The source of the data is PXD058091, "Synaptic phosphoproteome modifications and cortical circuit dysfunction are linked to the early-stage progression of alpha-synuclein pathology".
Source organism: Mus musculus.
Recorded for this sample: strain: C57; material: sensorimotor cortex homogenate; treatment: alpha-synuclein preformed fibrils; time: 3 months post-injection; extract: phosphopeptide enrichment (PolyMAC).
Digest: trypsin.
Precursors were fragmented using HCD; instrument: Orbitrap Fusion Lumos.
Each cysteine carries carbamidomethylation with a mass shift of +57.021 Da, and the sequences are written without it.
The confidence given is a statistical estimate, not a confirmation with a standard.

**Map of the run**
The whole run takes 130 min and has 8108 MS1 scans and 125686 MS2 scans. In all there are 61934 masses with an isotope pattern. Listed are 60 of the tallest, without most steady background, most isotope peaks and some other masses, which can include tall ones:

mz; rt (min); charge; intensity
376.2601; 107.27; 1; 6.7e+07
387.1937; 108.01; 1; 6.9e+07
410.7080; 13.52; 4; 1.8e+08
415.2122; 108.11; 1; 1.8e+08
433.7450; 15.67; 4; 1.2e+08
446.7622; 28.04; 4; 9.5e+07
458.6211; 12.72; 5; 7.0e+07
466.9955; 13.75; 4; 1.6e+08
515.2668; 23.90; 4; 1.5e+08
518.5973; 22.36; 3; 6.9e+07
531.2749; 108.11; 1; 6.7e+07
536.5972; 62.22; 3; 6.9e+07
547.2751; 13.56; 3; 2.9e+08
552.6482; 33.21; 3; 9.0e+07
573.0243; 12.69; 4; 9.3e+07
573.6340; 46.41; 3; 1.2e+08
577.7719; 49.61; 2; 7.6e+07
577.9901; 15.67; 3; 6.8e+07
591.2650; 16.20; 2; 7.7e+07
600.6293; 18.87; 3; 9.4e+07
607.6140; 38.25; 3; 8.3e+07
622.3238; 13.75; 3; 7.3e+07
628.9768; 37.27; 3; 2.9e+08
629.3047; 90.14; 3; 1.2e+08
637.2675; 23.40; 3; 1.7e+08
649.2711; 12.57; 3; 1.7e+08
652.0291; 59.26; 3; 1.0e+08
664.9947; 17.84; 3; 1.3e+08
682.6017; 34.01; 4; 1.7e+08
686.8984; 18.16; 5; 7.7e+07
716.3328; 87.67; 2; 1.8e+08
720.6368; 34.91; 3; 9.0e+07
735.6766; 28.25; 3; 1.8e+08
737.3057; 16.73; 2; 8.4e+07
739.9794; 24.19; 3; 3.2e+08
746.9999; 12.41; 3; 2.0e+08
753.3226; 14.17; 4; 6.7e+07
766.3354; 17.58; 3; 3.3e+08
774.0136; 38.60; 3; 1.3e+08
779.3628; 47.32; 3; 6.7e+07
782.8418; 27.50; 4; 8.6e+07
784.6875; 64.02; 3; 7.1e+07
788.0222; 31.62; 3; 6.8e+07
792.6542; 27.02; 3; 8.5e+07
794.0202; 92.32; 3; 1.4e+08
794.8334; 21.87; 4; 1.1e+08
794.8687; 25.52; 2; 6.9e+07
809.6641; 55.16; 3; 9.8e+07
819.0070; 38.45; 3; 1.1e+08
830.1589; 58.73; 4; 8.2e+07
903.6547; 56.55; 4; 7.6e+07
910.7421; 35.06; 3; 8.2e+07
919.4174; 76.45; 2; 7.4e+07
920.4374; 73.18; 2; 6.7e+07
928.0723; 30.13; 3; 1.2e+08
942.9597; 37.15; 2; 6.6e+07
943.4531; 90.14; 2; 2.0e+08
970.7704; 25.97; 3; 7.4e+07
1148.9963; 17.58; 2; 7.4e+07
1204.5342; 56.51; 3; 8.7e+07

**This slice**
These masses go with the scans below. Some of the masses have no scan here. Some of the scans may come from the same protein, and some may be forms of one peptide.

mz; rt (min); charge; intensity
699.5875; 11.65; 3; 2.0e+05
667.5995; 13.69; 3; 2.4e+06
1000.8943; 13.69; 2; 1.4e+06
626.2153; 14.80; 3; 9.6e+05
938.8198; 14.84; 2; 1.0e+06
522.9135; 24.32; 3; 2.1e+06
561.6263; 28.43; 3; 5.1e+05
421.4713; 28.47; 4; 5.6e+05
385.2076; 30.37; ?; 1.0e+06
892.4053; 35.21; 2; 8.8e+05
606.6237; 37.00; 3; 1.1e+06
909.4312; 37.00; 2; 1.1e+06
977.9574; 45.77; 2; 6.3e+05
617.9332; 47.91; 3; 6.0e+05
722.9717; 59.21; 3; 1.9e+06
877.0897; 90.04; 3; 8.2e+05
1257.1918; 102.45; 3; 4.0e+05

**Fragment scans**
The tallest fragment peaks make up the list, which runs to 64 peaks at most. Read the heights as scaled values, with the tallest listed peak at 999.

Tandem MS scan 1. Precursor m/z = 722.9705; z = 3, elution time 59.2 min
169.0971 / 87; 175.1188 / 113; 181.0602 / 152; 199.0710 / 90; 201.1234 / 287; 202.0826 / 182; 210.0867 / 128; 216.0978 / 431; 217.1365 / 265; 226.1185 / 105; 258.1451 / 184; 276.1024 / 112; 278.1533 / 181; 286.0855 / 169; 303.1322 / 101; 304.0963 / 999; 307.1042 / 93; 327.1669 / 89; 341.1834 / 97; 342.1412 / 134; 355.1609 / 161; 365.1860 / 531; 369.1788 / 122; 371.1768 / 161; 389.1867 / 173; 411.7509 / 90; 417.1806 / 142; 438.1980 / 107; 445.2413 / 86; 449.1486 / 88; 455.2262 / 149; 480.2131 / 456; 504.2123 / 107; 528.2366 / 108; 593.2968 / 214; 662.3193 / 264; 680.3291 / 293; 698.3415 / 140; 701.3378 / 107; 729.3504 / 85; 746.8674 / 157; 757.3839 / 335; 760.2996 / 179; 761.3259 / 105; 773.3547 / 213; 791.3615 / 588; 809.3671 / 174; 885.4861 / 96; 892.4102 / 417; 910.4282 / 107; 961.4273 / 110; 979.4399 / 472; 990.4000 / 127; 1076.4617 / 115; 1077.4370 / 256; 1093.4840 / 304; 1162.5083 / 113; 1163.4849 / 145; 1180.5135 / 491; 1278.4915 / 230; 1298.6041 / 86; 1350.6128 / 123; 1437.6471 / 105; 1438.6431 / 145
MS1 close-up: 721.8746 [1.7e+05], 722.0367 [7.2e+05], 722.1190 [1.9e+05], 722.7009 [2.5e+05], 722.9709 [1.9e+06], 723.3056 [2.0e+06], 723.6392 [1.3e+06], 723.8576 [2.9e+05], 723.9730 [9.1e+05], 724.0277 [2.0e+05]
What each peak is: 278.15 is y2 +MK | 365.19 is y3 +S | 480.21 is y4 +D | 593.30 is y5 +L | 680.33 is y6 +S | 809.37 is y7 +E | 1278.49 is y11 | 304.10 is b3 +GDM | 417.18 is b4 +I | 504.21 is b5 +S | 662.32 is y6-18 | 791.36 is y7-18 | 892.41 is y8-98 | 979.44 is y9-98 | 1093.48 is y10-98 | 1180.51 is y11-98 | 1350.61 is y13-98 | 1437.65 is y14-98 | 286.09 is b3-18 | 276.10 is a3 | 389.19 is a4 | 201.12 is int. IS | 202.08 is int. SN | 216.10 is int. SQ | 258.15 is int. SGL | 303.13 is int. SQS | 1438.64 is y14-98 isotope
Matches:
* GDMISQSGLSNST[+79.9663]ESLDSMK	50%
* GDMISQSGLSNSTES[+79.9663]LDSMK	40%
* GDMISQSGLSNS[+79.9663]TESLDSMK	10%
Localization is not certain.

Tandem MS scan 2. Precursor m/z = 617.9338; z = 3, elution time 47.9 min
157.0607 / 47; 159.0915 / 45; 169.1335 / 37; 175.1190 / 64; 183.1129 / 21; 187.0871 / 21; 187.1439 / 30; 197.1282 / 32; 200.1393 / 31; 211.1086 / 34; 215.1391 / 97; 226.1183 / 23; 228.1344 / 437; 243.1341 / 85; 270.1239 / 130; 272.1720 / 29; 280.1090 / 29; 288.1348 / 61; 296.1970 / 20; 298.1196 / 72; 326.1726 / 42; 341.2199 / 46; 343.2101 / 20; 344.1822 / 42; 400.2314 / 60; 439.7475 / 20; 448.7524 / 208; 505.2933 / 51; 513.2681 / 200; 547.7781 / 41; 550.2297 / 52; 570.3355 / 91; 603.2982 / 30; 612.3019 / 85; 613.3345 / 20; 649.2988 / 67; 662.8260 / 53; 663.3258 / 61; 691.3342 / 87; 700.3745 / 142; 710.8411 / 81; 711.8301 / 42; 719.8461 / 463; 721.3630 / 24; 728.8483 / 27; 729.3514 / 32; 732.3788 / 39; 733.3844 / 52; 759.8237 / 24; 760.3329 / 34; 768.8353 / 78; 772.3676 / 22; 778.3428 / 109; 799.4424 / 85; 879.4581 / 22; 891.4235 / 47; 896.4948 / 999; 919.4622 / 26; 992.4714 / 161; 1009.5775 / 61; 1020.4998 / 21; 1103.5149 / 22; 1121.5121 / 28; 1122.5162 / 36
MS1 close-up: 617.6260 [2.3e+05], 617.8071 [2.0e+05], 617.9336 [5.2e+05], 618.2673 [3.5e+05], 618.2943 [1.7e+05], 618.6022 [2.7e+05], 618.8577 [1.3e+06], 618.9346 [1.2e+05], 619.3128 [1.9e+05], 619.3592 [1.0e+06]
What each peak is: 175.12 is y1 +R | 272.17 is y2 +P | 400.23 is y4 +AG | 772.37 is y7 +GWE | 513.27 is y9^2+ +PR | 768.84 is y14^2+ | 547.78 is y10-98^2+ | 612.30 is y11-98^2+ | 662.83 is y12-98^2+ | 691.33 is y13-98^2+ | 719.85 is y14-98^2+ | 759.82 is y14-18^2+ | 298.12 is b2-18 | 288.13 is a2 | 226.12 is int. AGP | 159.09 is immonium W | 663.33 is y12-98^2+ isotope
Matches:
* EWGGTES[+79.9663]PRGWEAGPR	99%
Probably mixed in: LNIPVSQVNPR (2+), giving 228.13 is b2 | 341.22 is b3 | 700.37 is y6 | 799.44 is y7 | 896.49 is y8 | 1009.58 is y9

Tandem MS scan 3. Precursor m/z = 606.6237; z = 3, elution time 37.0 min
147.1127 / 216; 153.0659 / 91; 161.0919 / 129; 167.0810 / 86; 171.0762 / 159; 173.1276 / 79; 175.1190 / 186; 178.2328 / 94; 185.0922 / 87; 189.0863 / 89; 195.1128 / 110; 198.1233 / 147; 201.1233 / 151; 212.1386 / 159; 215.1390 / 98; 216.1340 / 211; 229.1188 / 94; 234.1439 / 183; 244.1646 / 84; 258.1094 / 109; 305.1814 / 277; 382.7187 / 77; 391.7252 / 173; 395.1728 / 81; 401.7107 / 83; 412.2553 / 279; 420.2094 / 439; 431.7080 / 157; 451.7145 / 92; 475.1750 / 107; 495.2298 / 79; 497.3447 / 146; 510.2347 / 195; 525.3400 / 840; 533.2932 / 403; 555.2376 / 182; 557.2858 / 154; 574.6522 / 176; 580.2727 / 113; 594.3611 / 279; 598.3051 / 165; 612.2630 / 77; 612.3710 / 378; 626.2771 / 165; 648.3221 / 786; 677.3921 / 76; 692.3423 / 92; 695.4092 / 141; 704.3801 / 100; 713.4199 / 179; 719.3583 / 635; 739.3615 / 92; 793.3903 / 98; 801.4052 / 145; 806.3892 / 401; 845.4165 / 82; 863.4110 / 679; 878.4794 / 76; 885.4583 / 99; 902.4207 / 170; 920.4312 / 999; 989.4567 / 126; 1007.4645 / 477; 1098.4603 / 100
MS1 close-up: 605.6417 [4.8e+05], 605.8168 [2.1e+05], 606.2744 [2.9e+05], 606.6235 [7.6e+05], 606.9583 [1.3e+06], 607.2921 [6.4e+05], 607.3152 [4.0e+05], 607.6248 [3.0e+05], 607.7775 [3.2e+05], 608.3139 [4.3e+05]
What each peak is: 147.11 is y1 +K | 234.14 is y2 +S | 305.18 is y3 +A | 420.21 is y4 +D | 533.29 is y5 +I | 648.32 is y6 +D | 719.36 is y7 +A | 806.39 is y8 +S | 863.41 is y9 +G | 920.43 is y10 +G | 1007.46 is y11 +S | 510.23 is b4 | 216.13 is y2-18 | 902.42 is y10-18 | 451.71 is y10-18^2+ | 989.46 is y11-18 | 495.23 is y11-18^2+ | 198.12 is b2-98 | 412.26 is b4-98 | 525.34 is b5-98 | 612.37 is b6-98 | 692.34 is b6-18 | 713.42 is b7-98 | 793.39 is b7-18 | 161.09 is int. ST-28 | 171.08 is int. ST-18 | 173.13 is int. LS-28 | 189.09 is int. ST | 201.12 is int. LS | 215.14 is int. TL | 229.12 is int. DI
Matches:
* S[+79.9663]KTLLSTSGGSADIDASK	85%
* SKT[+79.9663]LLSTSGGSADIDASK	15%
Localization is not certain.

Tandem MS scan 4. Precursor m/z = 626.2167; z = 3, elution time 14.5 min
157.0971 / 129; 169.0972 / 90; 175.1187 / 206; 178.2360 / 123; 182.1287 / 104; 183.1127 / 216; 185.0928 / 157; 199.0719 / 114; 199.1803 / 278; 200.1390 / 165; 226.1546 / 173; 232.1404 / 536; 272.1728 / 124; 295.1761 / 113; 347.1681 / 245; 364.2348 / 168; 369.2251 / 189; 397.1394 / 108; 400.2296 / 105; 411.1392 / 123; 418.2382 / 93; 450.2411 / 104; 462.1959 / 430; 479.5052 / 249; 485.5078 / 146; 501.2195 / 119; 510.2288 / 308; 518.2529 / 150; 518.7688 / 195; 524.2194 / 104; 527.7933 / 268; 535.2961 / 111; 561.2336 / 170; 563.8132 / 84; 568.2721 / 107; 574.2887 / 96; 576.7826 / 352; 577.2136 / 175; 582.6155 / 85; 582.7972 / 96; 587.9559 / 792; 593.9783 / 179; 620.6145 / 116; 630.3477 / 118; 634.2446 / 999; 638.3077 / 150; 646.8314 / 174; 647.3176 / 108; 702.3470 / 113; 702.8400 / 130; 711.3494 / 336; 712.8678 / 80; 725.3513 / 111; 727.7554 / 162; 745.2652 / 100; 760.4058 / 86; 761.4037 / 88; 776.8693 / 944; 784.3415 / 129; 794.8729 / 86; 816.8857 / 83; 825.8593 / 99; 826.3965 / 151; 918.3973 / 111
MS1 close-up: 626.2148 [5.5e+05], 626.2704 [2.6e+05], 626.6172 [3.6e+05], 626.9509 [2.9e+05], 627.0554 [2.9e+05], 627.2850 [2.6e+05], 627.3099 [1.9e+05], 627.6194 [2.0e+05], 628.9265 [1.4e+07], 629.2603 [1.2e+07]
What each peak is: 175.12 is y1 +R | 232.14 is y2 +G | 347.17 is y3 +D | 462.20 is y4 +D | 634.24 is y6 +GD | 364.23 is b3 +LIH | 647.32 is b6-18 | 199.18 is a2
Matches:
* LIHGEDS[+79.9663]DS[+79.9663]EGDDDGR	90%

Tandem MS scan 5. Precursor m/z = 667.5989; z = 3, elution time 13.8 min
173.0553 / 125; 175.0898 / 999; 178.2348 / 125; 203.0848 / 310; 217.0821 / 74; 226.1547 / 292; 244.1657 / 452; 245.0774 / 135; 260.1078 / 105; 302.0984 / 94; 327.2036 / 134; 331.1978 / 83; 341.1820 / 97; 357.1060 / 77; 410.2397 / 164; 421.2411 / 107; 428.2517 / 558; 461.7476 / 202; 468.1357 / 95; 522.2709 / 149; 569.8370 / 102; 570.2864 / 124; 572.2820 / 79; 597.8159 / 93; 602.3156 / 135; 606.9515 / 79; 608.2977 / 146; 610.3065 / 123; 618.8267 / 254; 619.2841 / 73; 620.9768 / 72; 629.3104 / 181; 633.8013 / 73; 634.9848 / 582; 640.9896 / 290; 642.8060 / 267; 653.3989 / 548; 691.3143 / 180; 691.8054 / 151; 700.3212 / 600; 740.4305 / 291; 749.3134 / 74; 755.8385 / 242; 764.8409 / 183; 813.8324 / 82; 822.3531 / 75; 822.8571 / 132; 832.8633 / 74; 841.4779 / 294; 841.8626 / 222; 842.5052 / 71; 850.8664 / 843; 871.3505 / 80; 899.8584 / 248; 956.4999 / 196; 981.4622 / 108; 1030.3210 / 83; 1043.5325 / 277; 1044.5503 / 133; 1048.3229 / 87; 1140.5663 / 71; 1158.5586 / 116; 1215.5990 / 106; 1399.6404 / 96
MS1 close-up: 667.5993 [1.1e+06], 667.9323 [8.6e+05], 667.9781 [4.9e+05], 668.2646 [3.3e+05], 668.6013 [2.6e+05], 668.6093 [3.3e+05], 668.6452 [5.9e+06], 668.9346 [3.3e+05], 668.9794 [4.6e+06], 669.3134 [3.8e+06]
What each peak is: 244.17 is y2 +PK | 331.20 is y3 +S | 428.25 is y4 +P | 653.40 is y6 +PK | 327.20 is y6^2+ | 740.43 is y7 +S | 841.48 is y8 +T | 421.24 is y8^2+ | 956.50 is y9 +D | 1043.53 is y10 +S | 522.27 is y10^2+ | 1158.56 is y11 +D | 1215.60 is y12 +G | 608.30 is y12^2+ | 691.81 is y13^2+ +S[+79.9663] | 749.31 is y14^2+ +D | 813.83 is y15^2+ +E | 871.35 is y16^2+ +D | 899.86 is y17^2+ +G | 203.08 is b2 +AM | 260.11 is b3 +G | 226.15 is y2-18 | 410.24 is y4-18 | 1140.57 is y11-18 | 642.81 is y13-98^2+ | 1399.64 is y14-98 | 700.32 is y14-98^2+ | 764.84 is y15-98^2+ | 822.35 is y16-98^2+ | 850.87 is y17-98^2+ | 175.09 is a2 | 173.06 is int. GD | 217.08 is int. DT | 245.08 is int. DE | 302.10 is int. GDE | 822.86 is y16-98^2+ isotope
Matches:
* AMGDEDS[+79.9663]GDSDTSPKPSPK	99%

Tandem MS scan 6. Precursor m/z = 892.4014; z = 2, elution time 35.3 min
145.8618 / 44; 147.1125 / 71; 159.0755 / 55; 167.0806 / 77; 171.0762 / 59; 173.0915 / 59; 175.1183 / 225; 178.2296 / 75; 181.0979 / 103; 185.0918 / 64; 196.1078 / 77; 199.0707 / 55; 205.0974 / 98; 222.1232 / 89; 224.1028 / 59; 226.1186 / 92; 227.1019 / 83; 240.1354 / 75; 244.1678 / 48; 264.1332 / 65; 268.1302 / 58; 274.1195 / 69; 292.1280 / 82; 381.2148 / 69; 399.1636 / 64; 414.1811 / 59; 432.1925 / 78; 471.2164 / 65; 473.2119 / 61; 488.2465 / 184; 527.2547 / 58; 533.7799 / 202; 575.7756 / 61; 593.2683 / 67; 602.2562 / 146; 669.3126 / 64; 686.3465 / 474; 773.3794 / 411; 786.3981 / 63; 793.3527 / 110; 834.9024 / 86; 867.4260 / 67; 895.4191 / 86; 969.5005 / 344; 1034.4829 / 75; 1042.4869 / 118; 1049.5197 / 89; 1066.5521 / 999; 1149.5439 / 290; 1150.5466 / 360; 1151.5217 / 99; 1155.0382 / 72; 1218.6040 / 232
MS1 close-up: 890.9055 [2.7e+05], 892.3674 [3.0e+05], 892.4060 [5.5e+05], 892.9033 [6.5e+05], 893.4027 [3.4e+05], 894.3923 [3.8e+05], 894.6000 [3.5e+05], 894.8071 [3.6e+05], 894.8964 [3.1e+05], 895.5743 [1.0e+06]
What each peak is: 175.12 is y1 +R | 488.25 is y4 +PSE | 686.35 is y6 +PT | 773.38 is y7 +S | 969.50 is y9 +PV | 1066.55 is y10 +P | 533.78 is y10^2+ | 205.10 is b2 +FG | 292.13 is b3 +S | 471.22 is y4-17 | 1049.52 is y10-17 | 274.12 is b3-18 | 432.19 is b5-18 | 264.13 is a3 | 159.08 is int. TG | 167.08 is int. SP-18 | 185.09 is int. SP | 381.21 is int. PPVS
Matches:
* FGSTGST[+79.9663]PPVSPTPSER	45%
* FGSTGS[+79.9663]TPPVSPTPSER	25%
* FGST[+79.9663]GSTPPVSPTPSER	20%
* FGS[+79.9663]TGSTPPVSPTPSER	5%
Localization is not certain.

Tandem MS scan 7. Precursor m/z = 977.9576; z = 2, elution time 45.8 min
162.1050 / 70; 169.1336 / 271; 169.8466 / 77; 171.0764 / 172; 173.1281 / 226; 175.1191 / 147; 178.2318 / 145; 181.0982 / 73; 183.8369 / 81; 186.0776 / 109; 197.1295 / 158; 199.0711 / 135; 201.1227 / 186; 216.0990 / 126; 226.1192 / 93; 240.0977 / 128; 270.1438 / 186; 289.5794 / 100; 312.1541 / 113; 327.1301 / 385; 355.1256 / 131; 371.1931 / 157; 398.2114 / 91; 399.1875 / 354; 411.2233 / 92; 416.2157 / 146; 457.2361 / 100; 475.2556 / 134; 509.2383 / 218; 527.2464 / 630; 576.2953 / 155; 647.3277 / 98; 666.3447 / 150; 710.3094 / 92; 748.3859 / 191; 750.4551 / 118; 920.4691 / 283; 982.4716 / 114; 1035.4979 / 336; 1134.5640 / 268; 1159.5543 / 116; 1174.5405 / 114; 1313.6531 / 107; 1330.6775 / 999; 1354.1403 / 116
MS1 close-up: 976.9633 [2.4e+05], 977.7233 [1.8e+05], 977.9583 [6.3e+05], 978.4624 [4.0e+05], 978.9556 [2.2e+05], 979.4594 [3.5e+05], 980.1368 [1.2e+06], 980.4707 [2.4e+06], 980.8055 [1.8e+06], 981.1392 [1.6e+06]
What each peak is: 475.26 is y4 | 576.30 is y5 +T | 647.33 is y6 +A | 748.39 is y7 +T | 920.47 is y9 +TA | 1035.50 is y10 +D | 1134.56 is y11 +V | 1330.68 is y13 +PV | 201.12 is b2 +SL | 457.24 is y4-18 | 509.24 is y10-18^2+ | 1313.65 is y13-17 | 270.14 is b3-98 | 399.19 is b4-98 | 527.25 is b5-98 | 173.13 is a2 | 169.13 is int. PV-28 | 197.13 is int. PV | 226.12 is int. QP | 411.22 is int. PVVD
Matches:
* SLS[+79.9663]EQPVVDTATATEQAK	90%
* S[+79.9663]LSEQPVVDTATATEQAK	10%
Localization is not certain.

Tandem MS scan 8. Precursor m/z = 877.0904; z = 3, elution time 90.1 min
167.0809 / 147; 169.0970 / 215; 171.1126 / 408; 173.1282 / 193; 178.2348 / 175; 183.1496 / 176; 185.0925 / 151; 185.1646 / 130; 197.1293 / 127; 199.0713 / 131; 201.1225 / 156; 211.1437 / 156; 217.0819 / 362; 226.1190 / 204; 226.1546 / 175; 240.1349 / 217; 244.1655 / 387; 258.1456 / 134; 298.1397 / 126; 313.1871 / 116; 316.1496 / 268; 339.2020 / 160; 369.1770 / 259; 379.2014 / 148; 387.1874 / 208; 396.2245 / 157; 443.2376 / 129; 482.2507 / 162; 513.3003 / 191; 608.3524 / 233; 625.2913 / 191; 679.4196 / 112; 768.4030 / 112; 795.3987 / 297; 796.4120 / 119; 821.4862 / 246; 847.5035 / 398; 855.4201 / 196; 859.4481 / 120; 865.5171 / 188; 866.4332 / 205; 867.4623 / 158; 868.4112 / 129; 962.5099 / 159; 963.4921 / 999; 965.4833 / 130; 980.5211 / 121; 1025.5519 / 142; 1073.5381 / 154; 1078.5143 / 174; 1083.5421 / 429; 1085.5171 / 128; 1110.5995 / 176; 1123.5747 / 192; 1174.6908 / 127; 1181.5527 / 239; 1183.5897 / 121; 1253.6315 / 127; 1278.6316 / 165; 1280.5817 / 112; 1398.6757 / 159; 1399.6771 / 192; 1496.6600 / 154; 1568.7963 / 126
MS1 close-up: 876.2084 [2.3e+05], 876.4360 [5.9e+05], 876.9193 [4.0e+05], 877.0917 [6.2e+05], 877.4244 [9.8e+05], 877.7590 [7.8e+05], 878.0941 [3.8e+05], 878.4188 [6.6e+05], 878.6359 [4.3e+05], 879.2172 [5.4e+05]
What each peak is: 244.17 is y2 +PK | 625.29 is y5 +LTS[+79.9663] | 795.40 is y7 +GL | 866.43 is y8 +A | 963.49 is y9 +P | 482.25 is y9^2+ | 1078.51 is y10 +D | 1278.63 is y12 +SL | 171.11 is b2 +AV | 258.15 is b3 +S | 387.19 is b4 +E | 226.15 is y2-18 | 313.19 is y3-98 | 865.52 is y9-98 | 240.13 is b3-18 | 369.18 is b4-18 | 1253.63 is b12-98 | 1568.80 is b15-98 | 226.12 is int. PAG | 298.14 is int. VSE-18 | 316.15 is int. VSE | 339.20 is int. PAGL
Matches:
* AVSEVS[+79.9663]INRSLDSLDPAGLLTS[+79.9663]PK	55%
* AVSEVSINRS[+79.9663]LDSLDPAGLLTS[+79.9663]PK	35%
* AVSEVSINRSLDS[+79.9663]LDPAGLLTS[+79.9663]PK	10%
Localization is not certain.

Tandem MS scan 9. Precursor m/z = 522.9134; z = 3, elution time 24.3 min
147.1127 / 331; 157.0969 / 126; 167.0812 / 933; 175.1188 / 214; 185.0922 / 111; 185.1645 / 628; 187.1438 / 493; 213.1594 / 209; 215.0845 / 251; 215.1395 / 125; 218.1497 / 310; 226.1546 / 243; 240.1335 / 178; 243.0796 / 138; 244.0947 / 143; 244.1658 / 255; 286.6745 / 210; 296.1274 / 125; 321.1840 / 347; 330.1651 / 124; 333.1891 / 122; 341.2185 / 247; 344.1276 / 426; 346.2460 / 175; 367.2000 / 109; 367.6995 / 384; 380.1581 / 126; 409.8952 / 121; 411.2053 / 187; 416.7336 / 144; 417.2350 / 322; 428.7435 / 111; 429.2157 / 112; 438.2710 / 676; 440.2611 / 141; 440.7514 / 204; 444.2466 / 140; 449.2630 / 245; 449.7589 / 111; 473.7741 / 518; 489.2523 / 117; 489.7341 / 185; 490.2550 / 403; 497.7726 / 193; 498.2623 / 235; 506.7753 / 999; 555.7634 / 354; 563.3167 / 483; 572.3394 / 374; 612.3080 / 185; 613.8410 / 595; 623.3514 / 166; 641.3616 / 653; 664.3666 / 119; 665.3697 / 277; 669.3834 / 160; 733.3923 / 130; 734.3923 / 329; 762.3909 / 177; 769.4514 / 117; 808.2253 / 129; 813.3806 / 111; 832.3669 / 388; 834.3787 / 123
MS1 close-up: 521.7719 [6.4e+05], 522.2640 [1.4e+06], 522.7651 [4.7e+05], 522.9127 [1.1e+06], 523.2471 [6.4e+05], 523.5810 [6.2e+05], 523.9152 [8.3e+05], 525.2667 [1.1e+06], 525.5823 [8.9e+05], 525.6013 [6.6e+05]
What each peak is: no assignments
Matches: no reliable match

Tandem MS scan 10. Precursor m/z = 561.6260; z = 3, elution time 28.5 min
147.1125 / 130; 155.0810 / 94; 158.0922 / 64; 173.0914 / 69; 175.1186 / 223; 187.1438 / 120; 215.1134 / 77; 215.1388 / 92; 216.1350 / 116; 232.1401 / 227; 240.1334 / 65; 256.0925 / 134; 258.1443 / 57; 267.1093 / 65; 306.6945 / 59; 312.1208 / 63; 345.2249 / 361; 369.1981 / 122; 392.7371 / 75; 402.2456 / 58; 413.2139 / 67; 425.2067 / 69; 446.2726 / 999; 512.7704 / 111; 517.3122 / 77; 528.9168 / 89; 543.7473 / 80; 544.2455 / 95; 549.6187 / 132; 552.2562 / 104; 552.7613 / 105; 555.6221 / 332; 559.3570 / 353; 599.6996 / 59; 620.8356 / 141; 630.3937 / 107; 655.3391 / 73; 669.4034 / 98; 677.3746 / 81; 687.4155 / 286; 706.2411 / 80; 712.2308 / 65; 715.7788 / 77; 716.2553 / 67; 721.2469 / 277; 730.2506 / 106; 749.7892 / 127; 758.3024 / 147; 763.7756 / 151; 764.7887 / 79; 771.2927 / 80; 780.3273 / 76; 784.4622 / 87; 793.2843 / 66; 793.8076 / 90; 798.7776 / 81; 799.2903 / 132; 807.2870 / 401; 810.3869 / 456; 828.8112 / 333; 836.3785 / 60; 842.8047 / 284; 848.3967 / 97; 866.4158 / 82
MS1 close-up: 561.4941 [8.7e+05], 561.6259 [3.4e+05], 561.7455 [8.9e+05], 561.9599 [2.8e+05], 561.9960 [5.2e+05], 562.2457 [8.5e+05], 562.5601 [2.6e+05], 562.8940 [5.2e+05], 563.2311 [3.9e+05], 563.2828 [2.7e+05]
What each peak is: 147.11 is y1 +K | 413.21 is y3 +HE | 655.34 is y5 +EL | 620.84 is y10^2+ | 677.37 is y11^2+ +L | 258.14 is y2-18 | 312.12 is b3-18 | 425.21 is b4-18 | 173.09 is a2 | 555.62 is precursor-18^3+
Matches:
* EAELKEAEKELHEK	90%

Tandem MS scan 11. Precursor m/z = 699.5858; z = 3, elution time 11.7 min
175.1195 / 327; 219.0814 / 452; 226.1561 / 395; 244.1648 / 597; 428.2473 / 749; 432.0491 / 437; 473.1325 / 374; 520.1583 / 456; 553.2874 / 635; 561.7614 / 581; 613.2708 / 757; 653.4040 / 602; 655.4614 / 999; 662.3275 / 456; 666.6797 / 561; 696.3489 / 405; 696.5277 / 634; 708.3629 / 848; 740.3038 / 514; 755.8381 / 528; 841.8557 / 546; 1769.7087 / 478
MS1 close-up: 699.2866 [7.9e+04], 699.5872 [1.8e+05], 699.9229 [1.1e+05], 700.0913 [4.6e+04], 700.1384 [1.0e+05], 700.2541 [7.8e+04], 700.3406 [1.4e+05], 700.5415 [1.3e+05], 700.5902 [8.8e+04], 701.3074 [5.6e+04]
What each peak is: 244.16 is y2 +PK | 428.25 is y4 +PS | 653.40 is y6 +PK | 219.08 is b2 +AM[+15.9949] | 226.16 is y2-18 | 740.30 is y14-98^2+
Matches:
* AM[+15.9949]GDEDSGDS[+79.9663]DTS[+79.9663]PKPSPK	25%
* AM[+15.9949]GDEDS[+79.9663]GDSDTS[+79.9663]PKPSPK	25%
* AM[+15.9949]GDEDSGDSDT[+79.9663]S[+79.9663]PKPSPK	15%
* AM[+15.9949]GDEDS[+79.9663]GDS[+79.9663]DTSPKPSPK	10%
* something else	25%
Localization is not certain.

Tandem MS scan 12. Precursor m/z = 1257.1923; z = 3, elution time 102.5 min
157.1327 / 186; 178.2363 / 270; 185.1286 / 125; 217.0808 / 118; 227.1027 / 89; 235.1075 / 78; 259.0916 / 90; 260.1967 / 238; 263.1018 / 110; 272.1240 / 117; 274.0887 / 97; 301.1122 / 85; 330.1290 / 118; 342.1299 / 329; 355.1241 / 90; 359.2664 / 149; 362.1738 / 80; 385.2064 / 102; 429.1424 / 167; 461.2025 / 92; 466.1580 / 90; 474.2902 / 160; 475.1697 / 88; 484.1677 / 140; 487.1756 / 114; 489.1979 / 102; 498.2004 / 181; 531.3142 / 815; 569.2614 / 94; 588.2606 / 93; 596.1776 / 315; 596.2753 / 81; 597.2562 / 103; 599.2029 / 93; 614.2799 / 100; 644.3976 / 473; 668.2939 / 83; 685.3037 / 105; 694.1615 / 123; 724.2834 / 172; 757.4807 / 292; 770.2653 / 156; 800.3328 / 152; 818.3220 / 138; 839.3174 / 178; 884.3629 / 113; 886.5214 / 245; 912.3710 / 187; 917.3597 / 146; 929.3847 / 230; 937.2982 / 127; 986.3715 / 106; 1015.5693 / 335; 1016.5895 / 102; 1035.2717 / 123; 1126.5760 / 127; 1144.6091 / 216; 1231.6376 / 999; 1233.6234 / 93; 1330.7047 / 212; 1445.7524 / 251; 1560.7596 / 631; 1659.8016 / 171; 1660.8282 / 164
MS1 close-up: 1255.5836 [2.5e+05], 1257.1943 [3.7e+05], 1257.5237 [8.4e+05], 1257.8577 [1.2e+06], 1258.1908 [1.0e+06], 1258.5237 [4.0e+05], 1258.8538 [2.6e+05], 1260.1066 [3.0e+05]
What each peak is: 260.20 is y2 +LK | 359.27 is y3 +V | 474.29 is y4 +D | 531.31 is y5 +G | 644.40 is y6 +L | 757.48 is y7 +L | 886.52 is y8 +E | 1015.57 is y9 +E | 1144.61 is y10 +E | 1231.64 is y11 +S | 1330.70 is y12 +V | 1445.75 is y13 +D | 1560.76 is y14 +D | 185.13 is b2 +AL | 614.28 is b6 | 685.30 is b7 +A | 800.33 is b8 +D | 929.38 is b9 +E | 596.28 is b6-18 | 597.26 is b6-17 | 668.29 is b7-17 | 912.37 is b9-17 | 157.13 is a2 | 217.08 is int. SE | 227.10 is int. EP | 235.11 is int. DF-28 | 259.09 is int. EE | 263.10 is int. DF | 272.12 is int. GDV | 301.11 is int. ENG | 330.13 is int. VDD | 342.13 is int. DEP | 362.17 is int. DFV | 385.21 is int. LGDV | 475.17 is int. SEEE | 489.20 is int. PEDF
Matches:
* ALENGEADEPS[+79.9663]FS[+79.9663]DPEDFVDDVSEEELLGDVLK	99%

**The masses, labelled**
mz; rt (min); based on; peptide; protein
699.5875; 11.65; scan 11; AM[+15.9949]GDEDSGDS[+79.9663]DTS[+79.9663]PKPSPK (only a guess); Dlgap1, if the peptide is right
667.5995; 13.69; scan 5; AMGDEDS[+79.9663]GDSDTSPKPSPK; Dlgap1
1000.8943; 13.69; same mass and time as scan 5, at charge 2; AMGDEDS[+79.9663]GDSDTSPKPSPK; Dlgap1
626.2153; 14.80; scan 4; LIHGEDS[+79.9663]DS[+79.9663]EGDDDGR; Ube2o
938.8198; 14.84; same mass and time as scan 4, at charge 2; LIHGEDS[+79.9663]DS[+79.9663]EGDDDGR; Ube2o
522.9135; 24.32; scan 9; no label; -
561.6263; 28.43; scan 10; EAELKEAEKELHEK; Septin11 (or a close relative)
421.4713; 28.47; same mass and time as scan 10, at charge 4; EAELKEAEKELHEK; Septin11 (or a close relative)
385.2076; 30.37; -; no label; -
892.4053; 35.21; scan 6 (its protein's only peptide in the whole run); FGSTGST[+79.9663]PPVSPTPSER (site uncertain); Mrtfa (rests on one peptide)
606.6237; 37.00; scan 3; S[+79.9663]KTLLSTSGGSADIDASK (site uncertain); Lrrc8b
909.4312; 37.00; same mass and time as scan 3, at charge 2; S[+79.9663]KTLLSTSGGSADIDASK (site uncertain); Lrrc8b
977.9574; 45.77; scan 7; SLS[+79.9663]EQPVVDTATATEQAK (site uncertain); Nelfe
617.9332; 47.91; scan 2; EWGGTES[+79.9663]PRGWEAGPR; Lmtk3
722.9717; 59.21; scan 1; GDMISQSGLSNST[+79.9663]ESLDSMK (site uncertain); Dlgap1
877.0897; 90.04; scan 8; AVSEVS[+79.9663]INRSLDSLDPAGLLTS[+79.9663]PK (site uncertain); Dlgap1
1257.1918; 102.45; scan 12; ALENGEADEPS[+79.9663]FS[+79.9663]DPEDFVDDVSEEELLGDVLK; Eif3b

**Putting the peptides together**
- Scans 1, 5 and 8: 3 peptides of Disks large-associated protein 1 (Dlgap1, Q9D415). These scans cover residues 356-374, 416-439 and 594-613 of its 992 residues. Scan 11 may belong here too.